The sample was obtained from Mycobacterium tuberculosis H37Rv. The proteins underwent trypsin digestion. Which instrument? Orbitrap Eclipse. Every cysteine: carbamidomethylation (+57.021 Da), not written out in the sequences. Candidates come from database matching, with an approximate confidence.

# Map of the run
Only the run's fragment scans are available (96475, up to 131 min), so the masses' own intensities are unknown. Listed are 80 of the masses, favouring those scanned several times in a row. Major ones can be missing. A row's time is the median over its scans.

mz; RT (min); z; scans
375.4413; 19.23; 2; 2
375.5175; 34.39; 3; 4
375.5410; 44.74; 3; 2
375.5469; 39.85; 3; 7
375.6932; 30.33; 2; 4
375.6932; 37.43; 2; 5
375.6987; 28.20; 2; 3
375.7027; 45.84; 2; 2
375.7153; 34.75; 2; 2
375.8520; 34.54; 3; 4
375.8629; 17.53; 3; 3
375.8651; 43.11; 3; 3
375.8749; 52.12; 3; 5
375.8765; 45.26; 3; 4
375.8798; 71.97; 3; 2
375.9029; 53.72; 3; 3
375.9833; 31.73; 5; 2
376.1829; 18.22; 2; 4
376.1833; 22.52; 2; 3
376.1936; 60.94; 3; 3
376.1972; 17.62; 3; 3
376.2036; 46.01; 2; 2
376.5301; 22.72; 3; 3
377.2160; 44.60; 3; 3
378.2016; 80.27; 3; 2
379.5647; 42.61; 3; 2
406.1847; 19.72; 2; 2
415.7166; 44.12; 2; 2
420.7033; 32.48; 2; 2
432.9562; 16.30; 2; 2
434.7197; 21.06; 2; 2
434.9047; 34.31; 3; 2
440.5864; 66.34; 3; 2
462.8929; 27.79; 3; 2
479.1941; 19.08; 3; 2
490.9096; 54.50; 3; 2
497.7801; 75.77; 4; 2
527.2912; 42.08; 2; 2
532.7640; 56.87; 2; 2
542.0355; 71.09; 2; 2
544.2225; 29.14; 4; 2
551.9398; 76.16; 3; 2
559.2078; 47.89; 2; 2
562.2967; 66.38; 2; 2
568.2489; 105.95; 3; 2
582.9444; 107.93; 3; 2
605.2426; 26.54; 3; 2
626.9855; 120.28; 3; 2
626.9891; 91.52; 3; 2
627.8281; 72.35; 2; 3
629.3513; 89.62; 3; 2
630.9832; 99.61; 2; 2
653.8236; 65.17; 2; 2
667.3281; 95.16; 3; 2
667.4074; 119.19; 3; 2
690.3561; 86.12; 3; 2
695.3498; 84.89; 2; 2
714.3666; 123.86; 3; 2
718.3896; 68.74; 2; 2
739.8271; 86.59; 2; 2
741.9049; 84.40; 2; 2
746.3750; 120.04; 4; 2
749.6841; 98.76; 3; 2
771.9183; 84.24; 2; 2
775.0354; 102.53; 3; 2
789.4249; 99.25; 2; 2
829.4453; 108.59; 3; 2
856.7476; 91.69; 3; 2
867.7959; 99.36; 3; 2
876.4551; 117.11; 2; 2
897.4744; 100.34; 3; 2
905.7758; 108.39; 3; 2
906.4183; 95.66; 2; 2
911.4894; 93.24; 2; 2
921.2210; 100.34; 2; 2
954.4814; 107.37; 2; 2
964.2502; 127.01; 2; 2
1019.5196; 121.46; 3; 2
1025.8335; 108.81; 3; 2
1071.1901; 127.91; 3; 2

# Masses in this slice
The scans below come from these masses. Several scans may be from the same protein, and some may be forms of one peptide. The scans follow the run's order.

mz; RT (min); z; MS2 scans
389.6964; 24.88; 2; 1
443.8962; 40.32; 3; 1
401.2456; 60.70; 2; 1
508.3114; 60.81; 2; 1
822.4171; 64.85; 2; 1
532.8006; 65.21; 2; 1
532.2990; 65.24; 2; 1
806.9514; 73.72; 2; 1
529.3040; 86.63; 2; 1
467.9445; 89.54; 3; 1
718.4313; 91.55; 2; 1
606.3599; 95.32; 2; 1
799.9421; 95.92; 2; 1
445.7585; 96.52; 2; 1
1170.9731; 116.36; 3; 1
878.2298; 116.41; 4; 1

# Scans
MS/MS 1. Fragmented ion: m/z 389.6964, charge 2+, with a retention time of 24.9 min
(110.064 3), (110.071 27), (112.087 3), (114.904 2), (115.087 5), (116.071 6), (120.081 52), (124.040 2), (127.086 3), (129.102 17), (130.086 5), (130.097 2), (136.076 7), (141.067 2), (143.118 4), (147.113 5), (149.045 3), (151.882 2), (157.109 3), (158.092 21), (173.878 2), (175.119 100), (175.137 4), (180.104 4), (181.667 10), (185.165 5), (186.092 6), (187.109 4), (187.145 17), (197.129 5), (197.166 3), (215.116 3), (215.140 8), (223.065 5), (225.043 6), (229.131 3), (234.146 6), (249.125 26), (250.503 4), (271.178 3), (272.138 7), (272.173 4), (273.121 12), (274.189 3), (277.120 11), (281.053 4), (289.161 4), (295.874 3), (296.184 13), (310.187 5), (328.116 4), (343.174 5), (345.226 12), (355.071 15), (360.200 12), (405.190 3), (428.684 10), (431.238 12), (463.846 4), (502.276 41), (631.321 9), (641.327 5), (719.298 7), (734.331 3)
Peak identities:
- y1, 175.12
- y3, 289.16
- y4, 360.20
- y5, 431.24
- y6, 502.28
- y7, 631.32
- b2, 277.12
- y1-H2O, 157.11
- y1-NH3, 158.09
- y2-NH3, 215.12
- y3-NH3, 272.14
- y4-NH3, 343.17
- a2, 249.13
- immonium R-NH3, 112.09
- immonium F, 120.08
Candidate: FEAAAGGR
How sure: 99%

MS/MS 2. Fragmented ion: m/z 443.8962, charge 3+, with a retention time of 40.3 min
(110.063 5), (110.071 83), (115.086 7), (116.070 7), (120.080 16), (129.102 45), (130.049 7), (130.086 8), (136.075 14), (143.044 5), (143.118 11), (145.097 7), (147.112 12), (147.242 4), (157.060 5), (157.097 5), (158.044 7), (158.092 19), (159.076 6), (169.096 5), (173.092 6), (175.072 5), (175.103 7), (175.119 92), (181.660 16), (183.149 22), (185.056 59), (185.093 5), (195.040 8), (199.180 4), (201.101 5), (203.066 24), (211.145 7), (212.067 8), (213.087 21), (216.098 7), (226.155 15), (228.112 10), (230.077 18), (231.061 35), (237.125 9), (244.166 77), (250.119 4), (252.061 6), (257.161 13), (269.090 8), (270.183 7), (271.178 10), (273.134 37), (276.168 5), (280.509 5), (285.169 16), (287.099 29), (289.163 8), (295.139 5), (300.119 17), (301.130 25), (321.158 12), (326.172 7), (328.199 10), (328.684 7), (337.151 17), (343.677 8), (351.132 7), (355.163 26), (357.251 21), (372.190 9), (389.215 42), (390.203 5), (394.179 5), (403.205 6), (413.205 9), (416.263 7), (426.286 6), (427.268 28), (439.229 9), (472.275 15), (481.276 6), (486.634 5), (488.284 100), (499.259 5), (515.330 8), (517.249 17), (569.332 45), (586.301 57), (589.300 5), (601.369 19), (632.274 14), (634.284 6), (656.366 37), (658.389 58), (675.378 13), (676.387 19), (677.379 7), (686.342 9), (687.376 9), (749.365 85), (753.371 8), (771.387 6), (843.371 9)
Peak identities:
- y1, 175.12
- y3, 289.16
- y4, 403.21
- y6, 517.25
- y7, 632.27
- y10, 843.37
- b2, 276.17
- y1-NH3, 158.09
- immonium F, 120.08
Candidate: FKPLGGPDGGNGGR with an M+1 precursor
How sure: 85%

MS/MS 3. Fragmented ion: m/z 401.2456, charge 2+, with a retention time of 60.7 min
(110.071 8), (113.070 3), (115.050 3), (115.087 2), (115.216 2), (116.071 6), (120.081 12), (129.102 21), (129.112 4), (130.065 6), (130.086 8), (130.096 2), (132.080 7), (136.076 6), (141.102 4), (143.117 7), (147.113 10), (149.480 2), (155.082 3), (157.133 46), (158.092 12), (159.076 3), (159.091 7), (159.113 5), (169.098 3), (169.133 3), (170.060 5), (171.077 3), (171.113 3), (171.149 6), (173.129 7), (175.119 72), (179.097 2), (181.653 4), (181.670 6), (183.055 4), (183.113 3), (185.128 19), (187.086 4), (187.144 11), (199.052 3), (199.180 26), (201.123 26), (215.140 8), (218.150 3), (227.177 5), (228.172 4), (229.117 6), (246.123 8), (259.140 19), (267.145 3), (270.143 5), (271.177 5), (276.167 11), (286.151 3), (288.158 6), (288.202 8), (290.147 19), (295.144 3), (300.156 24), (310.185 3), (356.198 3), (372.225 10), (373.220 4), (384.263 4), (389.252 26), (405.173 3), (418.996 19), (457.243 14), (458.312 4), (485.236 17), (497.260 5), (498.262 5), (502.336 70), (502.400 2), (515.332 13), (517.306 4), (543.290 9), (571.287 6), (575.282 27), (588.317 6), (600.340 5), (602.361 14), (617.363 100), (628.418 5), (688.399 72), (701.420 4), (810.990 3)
Peak identities:
- y1, 175.12
- y2, 276.17
- y3, 389.25
- y4, 502.34
- y5, 617.36
- y6, 688.40
- b2, 185.13
- b3, 300.16
- y1-NH3, 158.09
- y2-NH3, 259.14
- y3-NH3, 372.23
- y5-NH3, 600.34
- a2, 157.13
- int(LT-CO), 187.14
- int(IL-CO), 199.18
- int(DI-CO), 201.12
- int(LT), 215.14
- int(IL), 227.18
- int(DI), 229.12
- immonium R, 129.11
Candidate: LADILTR
How sure: 99%

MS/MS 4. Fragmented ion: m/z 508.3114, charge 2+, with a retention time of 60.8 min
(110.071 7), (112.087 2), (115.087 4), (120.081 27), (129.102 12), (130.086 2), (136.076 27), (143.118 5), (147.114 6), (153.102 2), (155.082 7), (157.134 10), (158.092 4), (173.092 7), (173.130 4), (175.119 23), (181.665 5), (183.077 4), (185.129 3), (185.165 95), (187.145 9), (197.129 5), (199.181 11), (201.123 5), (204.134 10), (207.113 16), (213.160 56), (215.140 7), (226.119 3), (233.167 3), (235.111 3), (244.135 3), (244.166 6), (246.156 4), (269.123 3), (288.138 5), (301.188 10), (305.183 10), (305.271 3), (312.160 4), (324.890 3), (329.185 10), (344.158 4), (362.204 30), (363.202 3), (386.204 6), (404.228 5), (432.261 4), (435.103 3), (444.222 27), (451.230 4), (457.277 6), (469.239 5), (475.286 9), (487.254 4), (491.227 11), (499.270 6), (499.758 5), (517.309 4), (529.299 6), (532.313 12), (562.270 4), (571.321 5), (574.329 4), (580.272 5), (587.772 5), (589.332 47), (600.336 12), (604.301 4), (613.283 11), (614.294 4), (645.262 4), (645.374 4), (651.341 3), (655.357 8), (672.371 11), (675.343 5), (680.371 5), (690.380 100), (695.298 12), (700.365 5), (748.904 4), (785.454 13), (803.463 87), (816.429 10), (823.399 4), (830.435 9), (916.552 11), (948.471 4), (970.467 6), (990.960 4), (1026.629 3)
Peak identities:
- y1, 147.11
- y2, 204.13
- y3, 305.18
- y4, 362.20
- y5, 475.29
- y6, 532.31
- y7, 589.33
- y8, 690.38
- y9, 803.46
- y10, 916.55
- b2, 213.16
- y1-H2O, 129.10
- y1-NH3, 130.09
- y5-H2O, 457.28
- y7-H2O, 571.32
- y8-H2O, 672.37
- y9-H2O, 785.45
- a2, 185.17
- int(IT-CO), 187.15
- int(IT-H2O), 197.13
- int(IT), 215.14
- int(ITGG), 329.19
Candidate: VLITGGIGTGK
How sure: 99%

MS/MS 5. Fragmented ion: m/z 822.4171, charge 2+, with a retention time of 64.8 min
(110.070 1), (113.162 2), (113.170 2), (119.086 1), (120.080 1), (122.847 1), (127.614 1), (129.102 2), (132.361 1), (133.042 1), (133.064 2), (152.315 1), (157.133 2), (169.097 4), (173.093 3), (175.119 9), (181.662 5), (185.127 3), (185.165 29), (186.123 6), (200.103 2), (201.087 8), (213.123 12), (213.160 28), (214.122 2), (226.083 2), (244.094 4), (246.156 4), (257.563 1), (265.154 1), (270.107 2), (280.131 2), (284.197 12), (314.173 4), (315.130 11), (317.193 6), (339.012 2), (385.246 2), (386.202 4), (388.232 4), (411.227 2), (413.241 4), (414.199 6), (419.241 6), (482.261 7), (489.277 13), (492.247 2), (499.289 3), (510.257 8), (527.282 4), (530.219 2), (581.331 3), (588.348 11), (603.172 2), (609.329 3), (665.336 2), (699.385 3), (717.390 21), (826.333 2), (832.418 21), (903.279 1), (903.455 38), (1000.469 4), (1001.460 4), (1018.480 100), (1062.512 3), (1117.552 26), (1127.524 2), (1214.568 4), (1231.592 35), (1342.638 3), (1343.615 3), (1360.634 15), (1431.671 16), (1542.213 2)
Peak identities:
- y1, 175.12
- y2, 246.16
- y3, 317.19
- y4, 388.23
- y5, 489.28
- y6, 588.35
- y7, 717.39
- y8, 832.42
- y9, 903.46
- y10, 1018.48
- y11, 1117.55
- y12, 1231.59
- y13, 1360.63
- y14, 1431.67
- b2, 213.16
- b3, 284.20
- b4, 413.24
- b5, 527.28
- y7-H2O, 699.39
- y10-H2O, 1000.47
- y10-NH3, 1001.46
- y12-NH3, 1214.57
- y13-NH3, 1343.62
- b5-NH3, 510.26
- b6-NH3, 609.33
- a2, 185.17
- a4, 385.25
- a5, 499.29
- int(LA-CO), 157.13
- int(TA), 173.09
- int(LA), 185.13
- int(AE), 201.09
- int(EN-H2O), 226.08
- int(EN), 244.09
- int(LAE), 314.17
- int(AEN), 315.13
- int(AENV), 414.20
Candidate: VLAENVDADEVTAAAR
How sure: 99%

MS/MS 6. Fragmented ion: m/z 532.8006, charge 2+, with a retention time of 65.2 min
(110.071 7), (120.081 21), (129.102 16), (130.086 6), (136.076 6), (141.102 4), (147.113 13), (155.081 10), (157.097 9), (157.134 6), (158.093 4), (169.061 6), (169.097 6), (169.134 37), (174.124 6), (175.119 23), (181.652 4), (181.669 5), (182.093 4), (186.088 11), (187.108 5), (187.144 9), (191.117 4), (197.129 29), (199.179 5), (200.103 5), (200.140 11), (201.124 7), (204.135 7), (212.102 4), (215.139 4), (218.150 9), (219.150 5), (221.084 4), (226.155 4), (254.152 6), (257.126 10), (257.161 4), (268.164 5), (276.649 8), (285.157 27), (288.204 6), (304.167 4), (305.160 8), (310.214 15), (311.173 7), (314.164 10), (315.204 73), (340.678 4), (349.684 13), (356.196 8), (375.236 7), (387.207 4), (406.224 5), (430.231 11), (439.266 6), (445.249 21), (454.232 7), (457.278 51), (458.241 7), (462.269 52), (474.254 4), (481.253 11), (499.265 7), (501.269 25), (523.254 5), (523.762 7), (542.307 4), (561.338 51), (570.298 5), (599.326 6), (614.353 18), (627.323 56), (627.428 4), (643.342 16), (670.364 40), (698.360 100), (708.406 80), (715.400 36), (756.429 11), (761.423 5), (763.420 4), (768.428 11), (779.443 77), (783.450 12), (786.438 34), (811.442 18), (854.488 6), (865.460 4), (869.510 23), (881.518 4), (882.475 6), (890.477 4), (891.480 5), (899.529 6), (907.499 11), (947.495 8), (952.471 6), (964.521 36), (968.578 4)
Peak identities:
- y1, 175.12
- y2, 288.20
- y3, 375.24
- y4, 462.27
- y5, 561.34
- y6, 708.41
- y7, 779.44
- y8, 907.50
- y9, 964.52
- b2, 157.10
- b3, 285.16
- b4, 356.20
- y1-NH3, 158.09
- y8-NH3, 890.48
- y9-NH3, 947.50
- y9-NH3^2+, 474.25
- a2, 129.10
- a3, 257.16
- int(GQA), 257.13
- immonium F, 120.08
- y8-NH3 isotope, 891.48
Candidate: VGQAFVSSLR with an M+1 precursor
How sure: 99%

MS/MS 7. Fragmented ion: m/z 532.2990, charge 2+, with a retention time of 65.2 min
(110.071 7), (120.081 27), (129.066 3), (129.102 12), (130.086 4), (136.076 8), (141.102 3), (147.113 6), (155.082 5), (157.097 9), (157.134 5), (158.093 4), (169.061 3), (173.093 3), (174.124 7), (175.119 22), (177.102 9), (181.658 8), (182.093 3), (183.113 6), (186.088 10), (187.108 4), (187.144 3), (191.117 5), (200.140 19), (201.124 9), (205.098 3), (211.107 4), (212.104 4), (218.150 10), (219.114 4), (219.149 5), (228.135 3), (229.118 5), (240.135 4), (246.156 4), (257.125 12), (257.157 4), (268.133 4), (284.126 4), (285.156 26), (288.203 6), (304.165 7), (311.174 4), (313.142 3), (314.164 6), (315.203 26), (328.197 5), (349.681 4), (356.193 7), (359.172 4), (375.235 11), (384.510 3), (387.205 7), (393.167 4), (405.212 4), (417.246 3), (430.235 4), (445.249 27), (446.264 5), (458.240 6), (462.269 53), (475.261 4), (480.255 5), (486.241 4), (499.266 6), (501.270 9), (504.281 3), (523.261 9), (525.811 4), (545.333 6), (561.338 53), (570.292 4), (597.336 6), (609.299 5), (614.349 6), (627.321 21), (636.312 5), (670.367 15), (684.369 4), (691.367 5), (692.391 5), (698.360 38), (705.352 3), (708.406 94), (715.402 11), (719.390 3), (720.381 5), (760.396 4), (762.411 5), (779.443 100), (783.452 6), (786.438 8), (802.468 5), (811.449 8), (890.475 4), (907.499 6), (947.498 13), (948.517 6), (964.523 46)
Peak identities:
- y1, 175.12
- y2, 288.20
- y3, 375.24
- y4, 462.27
- y5, 561.34
- y6, 708.41
- y7, 779.44
- y8, 907.50
- y9, 964.52
- b2, 157.10
- b3, 285.16
- b4, 356.19
- y1-NH3, 158.09
- y7-NH3, 762.41
- y8-NH3, 890.48
- y9-NH3, 947.50
- b3-NH3, 268.13
- a2, 129.10
- a4, 328.20
- int(SL-H2O), 183.11
- int(GQ), 186.09
- int(VS), 187.11
- int(AF-CO), 191.12
- int(SL), 201.12
- int(AF), 219.11
- int(GQA), 257.13
- int(AFVS), 405.21
- immonium F, 120.08
Candidate: VGQAFVSSLR
How sure: 99%
Another precursor seems to contribute: RASPSAGALATIADPAK/3 at m/z 532.96, with y1 147.11, y2 218.15, y3 315.20, b5 499.27, y5 501.27, y6 614.35, b7 627.32, b8 698.36, y7 715.40, y8 786.44, b9 811.45

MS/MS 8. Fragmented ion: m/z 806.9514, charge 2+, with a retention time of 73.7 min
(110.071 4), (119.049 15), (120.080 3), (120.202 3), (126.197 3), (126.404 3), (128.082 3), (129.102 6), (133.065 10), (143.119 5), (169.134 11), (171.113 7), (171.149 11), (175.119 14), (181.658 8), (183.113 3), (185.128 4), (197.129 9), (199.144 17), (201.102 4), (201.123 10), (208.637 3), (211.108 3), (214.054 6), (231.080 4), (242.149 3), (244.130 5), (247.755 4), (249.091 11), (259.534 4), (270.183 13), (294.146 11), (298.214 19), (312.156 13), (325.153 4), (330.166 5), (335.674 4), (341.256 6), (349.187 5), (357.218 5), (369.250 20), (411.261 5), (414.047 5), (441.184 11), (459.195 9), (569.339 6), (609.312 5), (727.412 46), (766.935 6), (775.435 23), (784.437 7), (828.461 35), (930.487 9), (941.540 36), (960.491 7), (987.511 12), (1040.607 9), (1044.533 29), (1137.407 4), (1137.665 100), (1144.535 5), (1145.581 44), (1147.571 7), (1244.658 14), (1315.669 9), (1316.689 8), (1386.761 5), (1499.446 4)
Peak identities:
- y1, 175.12
- y8, 930.49
- y9, 987.51
- y10, 1044.53
- y11, 1145.58
- y12, 1244.66
- b2, 199.14
- b3, 298.21
- b4, 369.25
- a2, 171.15
- a4, 341.26
- int(VVA), 270.18
Candidate: VVVAVTGGPESETLVR
How sure: 99%

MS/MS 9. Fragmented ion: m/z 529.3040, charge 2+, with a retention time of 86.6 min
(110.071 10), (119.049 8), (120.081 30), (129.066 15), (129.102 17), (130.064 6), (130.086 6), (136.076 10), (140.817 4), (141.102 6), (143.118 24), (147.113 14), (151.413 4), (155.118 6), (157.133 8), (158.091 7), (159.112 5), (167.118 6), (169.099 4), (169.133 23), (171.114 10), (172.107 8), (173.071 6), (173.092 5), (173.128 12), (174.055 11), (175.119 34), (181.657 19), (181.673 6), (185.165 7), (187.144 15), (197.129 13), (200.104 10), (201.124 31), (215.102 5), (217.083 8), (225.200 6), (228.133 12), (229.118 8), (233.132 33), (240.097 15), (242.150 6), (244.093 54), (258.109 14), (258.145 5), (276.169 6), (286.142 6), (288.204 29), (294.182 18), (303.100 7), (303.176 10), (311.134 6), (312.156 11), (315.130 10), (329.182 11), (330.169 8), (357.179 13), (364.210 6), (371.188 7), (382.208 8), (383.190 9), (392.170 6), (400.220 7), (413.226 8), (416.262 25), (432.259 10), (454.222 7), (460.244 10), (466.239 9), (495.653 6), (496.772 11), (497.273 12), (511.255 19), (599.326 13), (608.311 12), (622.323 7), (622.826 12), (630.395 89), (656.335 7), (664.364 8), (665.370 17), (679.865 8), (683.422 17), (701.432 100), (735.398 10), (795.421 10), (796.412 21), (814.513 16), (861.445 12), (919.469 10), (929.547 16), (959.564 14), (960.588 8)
Peak identities:
- y1, 175.12
- y2, 303.18
- y3, 416.26
- y5, 630.40
- y6, 701.43
- y7, 814.51
- y8, 929.55
- b2, 129.07
- b3, 244.09
- b4, 357.18
- y1-NH3, 158.09
- y6-H2O, 683.42
- b6-H2O, 511.26
- a4, 329.18
Candidate: GADLATLLQR
How sure: 99%

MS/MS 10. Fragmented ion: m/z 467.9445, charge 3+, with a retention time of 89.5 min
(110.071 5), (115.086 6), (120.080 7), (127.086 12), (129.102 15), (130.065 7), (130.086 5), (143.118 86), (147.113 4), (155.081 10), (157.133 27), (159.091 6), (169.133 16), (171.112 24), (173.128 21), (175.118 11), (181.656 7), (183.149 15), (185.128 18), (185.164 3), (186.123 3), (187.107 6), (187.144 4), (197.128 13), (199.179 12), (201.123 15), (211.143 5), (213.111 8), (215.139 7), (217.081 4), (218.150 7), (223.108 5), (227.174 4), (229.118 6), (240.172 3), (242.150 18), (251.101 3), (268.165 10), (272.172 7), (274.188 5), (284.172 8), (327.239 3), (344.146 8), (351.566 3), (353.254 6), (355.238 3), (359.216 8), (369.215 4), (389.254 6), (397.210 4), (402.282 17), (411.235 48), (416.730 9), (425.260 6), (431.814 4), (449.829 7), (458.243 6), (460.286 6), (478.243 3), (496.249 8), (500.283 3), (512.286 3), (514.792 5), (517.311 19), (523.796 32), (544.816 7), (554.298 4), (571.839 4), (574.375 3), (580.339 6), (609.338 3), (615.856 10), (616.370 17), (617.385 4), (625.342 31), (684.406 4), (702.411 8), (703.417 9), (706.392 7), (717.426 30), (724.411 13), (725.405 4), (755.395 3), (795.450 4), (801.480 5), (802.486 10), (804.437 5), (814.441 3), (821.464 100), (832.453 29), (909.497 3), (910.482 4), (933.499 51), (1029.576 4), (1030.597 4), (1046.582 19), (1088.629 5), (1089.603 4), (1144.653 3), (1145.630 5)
Peak identities:
- y1, 175.12
- y3, 425.26
- y4, 554.30
- y5, 625.34
- y6, 724.41
- y7, 821.46
- y7^2+, 411.24
- y10, 1088.63
- y10^2+, 544.82
- b2, 201.12
- y6-H2O, 706.39
- y7-NH3, 804.44
- a2, 173.13
- int(LGP), 268.17
- int(PVAE), 397.21
- immonium H, 110.07
Candidate: ISLGPLPVAEHLR
How sure: 98%
Another precursor seems to contribute: GLALLTDTVDKVR/3 at m/z 467.61, with b2 171.11, b3 242.15, y2 274.19, y3 402.28, y4 517.31, y6 717.43, y7 832.45, y8 933.50, y9 1046.58

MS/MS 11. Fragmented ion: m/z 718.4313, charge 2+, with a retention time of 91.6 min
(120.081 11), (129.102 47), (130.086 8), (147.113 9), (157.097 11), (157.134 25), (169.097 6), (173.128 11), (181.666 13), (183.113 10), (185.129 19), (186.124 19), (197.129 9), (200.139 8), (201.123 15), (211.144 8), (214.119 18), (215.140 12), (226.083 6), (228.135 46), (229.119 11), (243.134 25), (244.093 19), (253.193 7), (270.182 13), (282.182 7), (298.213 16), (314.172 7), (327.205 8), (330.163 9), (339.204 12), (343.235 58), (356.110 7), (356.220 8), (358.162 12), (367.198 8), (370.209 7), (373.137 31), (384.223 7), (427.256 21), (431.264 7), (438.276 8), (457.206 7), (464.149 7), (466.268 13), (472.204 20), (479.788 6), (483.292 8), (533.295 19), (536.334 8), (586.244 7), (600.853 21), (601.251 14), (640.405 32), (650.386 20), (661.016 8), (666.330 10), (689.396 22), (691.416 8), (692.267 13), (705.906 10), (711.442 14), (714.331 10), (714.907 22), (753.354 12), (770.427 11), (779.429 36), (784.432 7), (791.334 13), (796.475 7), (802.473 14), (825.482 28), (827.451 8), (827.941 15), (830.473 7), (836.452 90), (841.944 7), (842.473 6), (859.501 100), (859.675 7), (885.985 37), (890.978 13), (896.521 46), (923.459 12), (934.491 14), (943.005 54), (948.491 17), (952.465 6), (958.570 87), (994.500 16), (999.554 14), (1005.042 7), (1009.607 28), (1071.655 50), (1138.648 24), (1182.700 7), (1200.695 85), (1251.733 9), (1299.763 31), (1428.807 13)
Peak identities:
- y1, 147.11
- y3, 343.24
- y6, 640.41
- y7, 711.44
- y7^2+, 356.22
- y8, 825.48
- y9, 896.52
- y10, 1009.61
- y11, 1138.65
- y12, 1251.73
- b2, 185.13
- b3, 298.21
- b4, 427.26
- y1-H2O, 129.10
- y1-NH3, 130.09
- b8-NH3, 779.43
- a2, 157.13
- int(ELA), 314.17
- int(LANA), 370.21
Candidate: ALLELANAPTVPVK
How sure: 99%
Another precursor seems to contribute: GVINVNEEVEIVGIRPSTTK/3 at m/z 718.73, with b2 157.10, b3 270.18, b4 384.22, b5 483.29, y5 533.30, y6 689.40, y8 859.50, y9 958.57, y10 1071.66, y11 1200.70, y12 1299.76, y13 1428.81

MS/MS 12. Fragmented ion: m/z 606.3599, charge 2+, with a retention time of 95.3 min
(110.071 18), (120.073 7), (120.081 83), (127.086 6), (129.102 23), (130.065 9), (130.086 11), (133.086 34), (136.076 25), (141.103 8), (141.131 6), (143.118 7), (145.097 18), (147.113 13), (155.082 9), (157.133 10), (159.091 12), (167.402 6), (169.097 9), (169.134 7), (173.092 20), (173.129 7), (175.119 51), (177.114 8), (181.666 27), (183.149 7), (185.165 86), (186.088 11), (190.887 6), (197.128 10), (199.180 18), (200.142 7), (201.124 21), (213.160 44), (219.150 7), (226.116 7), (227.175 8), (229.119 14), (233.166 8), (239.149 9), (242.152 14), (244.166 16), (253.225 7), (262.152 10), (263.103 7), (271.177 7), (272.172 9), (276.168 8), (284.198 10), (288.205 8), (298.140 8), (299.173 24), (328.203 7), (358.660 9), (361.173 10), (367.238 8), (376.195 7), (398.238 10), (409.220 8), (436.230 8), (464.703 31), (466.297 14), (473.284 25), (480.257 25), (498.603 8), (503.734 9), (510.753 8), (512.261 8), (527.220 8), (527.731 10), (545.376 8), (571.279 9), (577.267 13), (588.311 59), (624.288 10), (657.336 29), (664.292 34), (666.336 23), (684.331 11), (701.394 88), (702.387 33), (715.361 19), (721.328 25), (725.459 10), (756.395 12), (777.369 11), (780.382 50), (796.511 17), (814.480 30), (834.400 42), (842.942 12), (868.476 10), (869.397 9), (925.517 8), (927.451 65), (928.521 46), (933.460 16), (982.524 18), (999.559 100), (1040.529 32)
Peak identities:
- y1, 175.12
- y2, 288.21
- y4, 473.28
- y5, 588.31
- y6, 701.39
- y7, 814.48
- y8, 928.52
- y9, 999.56
- b2, 213.16
- b3, 284.20
- b4, 398.24
- y2-NH3, 271.18
- y5-NH3, 571.28
- y9-NH3, 982.52
- a2, 185.17
- int(LAN), 299.17
Candidate: VLANLIDNALR
How sure: 99%

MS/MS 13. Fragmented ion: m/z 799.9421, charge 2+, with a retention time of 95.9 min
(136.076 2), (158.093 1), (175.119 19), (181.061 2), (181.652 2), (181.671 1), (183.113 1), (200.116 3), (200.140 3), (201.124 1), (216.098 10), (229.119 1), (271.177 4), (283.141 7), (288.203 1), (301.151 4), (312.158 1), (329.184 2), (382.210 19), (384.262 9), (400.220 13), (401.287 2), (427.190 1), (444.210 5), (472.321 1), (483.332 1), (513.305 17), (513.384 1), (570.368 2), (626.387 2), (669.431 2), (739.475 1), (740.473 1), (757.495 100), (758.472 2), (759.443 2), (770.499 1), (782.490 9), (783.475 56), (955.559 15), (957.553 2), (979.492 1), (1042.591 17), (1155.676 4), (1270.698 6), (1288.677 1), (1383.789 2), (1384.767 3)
Peak identities:
- y1, 175.12
- y2, 288.20
- y4, 472.32
- y7, 759.44
- y9, 955.56
- y10, 1042.59
- y11, 1155.68
- y12, 1270.70
- y13, 1383.79
- b2, 216.10
- b3, 329.18
- b4, 444.21
- y1-NH3, 158.09
- y2-NH3, 271.18
- b3-NH3, 312.16
Candidate: SQLDISPVSAELALR
How sure: 98%

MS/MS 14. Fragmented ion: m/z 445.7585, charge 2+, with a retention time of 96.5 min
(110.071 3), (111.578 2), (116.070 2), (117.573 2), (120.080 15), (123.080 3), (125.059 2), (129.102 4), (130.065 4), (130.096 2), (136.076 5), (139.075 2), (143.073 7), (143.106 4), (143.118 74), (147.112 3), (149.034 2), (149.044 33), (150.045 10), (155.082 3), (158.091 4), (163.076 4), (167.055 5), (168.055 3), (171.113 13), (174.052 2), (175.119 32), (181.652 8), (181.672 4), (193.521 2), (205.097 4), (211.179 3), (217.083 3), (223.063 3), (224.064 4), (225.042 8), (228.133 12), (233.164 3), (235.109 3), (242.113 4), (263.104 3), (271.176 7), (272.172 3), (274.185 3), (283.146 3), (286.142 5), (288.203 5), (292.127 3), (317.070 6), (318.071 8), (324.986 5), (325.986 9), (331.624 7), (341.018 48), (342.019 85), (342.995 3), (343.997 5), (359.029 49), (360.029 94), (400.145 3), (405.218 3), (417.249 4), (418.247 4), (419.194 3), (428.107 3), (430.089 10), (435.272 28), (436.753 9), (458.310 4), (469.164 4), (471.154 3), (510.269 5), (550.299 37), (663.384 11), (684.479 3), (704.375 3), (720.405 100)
Peak identities:
- y1, 175.12
- y2, 288.20
- y3, 435.27
- y4, 550.30
- y5, 663.38
- y6, 720.41
- y7^2+, 417.25
- b2, 171.11
- b3, 228.13
- y1-NH3, 158.09
- y2-NH3, 271.18
- y3-NH3, 418.25
- a2, 143.12
- p-H2O^2+, 436.75
- int(GLD), 286.14
- immonium F, 120.08
Candidate: GLGLDFLR
How sure: 99%

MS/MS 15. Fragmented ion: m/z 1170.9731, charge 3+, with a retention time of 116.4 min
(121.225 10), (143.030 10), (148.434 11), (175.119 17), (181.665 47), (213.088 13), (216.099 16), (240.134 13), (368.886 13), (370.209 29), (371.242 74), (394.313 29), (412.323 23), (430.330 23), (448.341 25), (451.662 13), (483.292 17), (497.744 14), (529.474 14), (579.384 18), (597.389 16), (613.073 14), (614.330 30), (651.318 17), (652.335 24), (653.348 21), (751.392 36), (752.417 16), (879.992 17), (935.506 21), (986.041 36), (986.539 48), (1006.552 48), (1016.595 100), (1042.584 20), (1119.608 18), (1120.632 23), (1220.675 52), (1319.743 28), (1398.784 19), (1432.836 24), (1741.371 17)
Peak identities:
- y1, 175.12
- y3, 371.24
- y6, 614.33
- y7, 751.39
- y9, 935.51
- y10, 1006.55
- y11, 1119.61
- y12, 1220.68
- y13, 1319.74
- y14, 1432.84
- y18^2+, 879.99
- y20^2+, 986.04
- y21^2+, 1042.58
- b4, 370.21
- b5, 483.29
- int(PD), 213.09
- int(QS), 216.10
- int(PAA), 240.13
- y20^2+ isotope, 986.54
Candidate: LGQAIATEQSLSQVIPDSPAALVTLAAIHAGDPVR with an M+1 precursor
How sure: 90%

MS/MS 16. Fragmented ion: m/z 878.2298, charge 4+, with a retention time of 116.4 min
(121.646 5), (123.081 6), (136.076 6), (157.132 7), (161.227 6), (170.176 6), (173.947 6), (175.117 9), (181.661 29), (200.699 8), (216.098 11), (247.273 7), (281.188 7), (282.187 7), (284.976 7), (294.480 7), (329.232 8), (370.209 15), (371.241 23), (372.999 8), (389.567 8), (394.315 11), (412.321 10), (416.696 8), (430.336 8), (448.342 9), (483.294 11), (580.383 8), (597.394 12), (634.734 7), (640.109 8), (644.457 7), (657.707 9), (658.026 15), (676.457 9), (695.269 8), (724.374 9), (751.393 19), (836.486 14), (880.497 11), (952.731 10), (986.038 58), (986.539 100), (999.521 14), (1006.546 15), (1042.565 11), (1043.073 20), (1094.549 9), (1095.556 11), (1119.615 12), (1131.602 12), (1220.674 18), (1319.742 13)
Peak identities:
- y1, 175.12
- y3, 371.24
- y7, 751.39
- y10, 1006.55
- y11, 1119.62
- y12, 1220.67
- y13, 1319.74
- y17^2+, 836.49
- y20^2+, 986.04
- y20^3+, 657.71
- y21^2+, 1042.57
- b4, 370.21
- b5, 483.29
- b10, 999.52
- b11-NH3, 1095.56
- y20^2+ isotope, 986.54
- y21^2+ isotope, 1043.07
Candidate: LGQAIATEQSLSQVIPDSPAALVTLAAIHAGDPVR
How sure: 90%

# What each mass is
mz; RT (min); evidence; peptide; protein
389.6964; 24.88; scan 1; FEAAAGGR; obg
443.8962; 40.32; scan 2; FKPLGGPDGGNGGR with an M+1 precursor; obg
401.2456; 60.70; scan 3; LADILTR; Possible transcriptional regulatory protein (O33269)
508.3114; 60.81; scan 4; VLITGGIGTGK; Possible transcriptional regulatory protein (O33269)
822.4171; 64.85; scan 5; VLAENVDADEVTAAAR; Possible transcriptional regulatory protein (O33269)
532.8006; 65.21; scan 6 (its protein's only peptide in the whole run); VGQAFVSSLR with an M+1 precursor; cut4 (rests on one peptide)
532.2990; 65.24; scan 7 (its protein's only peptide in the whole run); VGQAFVSSLR; cut4 (rests on one peptide)
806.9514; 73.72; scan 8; VVVAVTGGPESETLVR; kdpD
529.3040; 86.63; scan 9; GADLATLLQR; kdpD
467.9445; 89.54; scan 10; ISLGPLPVAEHLR; Possible transcriptional regulatory protein (O33269)
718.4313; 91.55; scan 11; ALLELANAPTVPVK; Possible transcriptional regulatory protein (O33269)
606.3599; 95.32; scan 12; VLANLIDNALR; kdpD
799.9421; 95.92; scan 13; SQLDISPVSAELALR; Possible transcriptional regulatory protein (O33269)
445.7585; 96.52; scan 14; GLGLDFLR; obg
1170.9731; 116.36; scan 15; LGQAIATEQSLSQVIPDSPAALVTLAAIHAGDPVR with an M+1 precursor; Possible transcriptional regulatory protein (O33269)
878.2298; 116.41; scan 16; LGQAIATEQSLSQVIPDSPAALVTLAAIHAGDPVR; Possible transcriptional regulatory protein (O33269)

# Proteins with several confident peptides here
- Scans 1, 2 and 14: 3 peptides of GTPase Obg (obg, P9WMT1). These scans cover residues 29-42, 115-122 and 225-232 of its 479 residues.
- Scans 3, 4, 5, 10, 11, 13, 15 and 16: 7 peptides of Possible transcriptional regulatory protein (Rv0339c, O33269). These scans cover residues 31-55, 142-154, 270-284, 295-301, 454-488 and 675-690 of its 832 residues.
- Scans 8, 9 and 12: 3 peptides of Sensor protein KdpD (kdpD, P9WGL3). These scans cover residues 257-272, 524-533 and 756-766 of its 860 residues.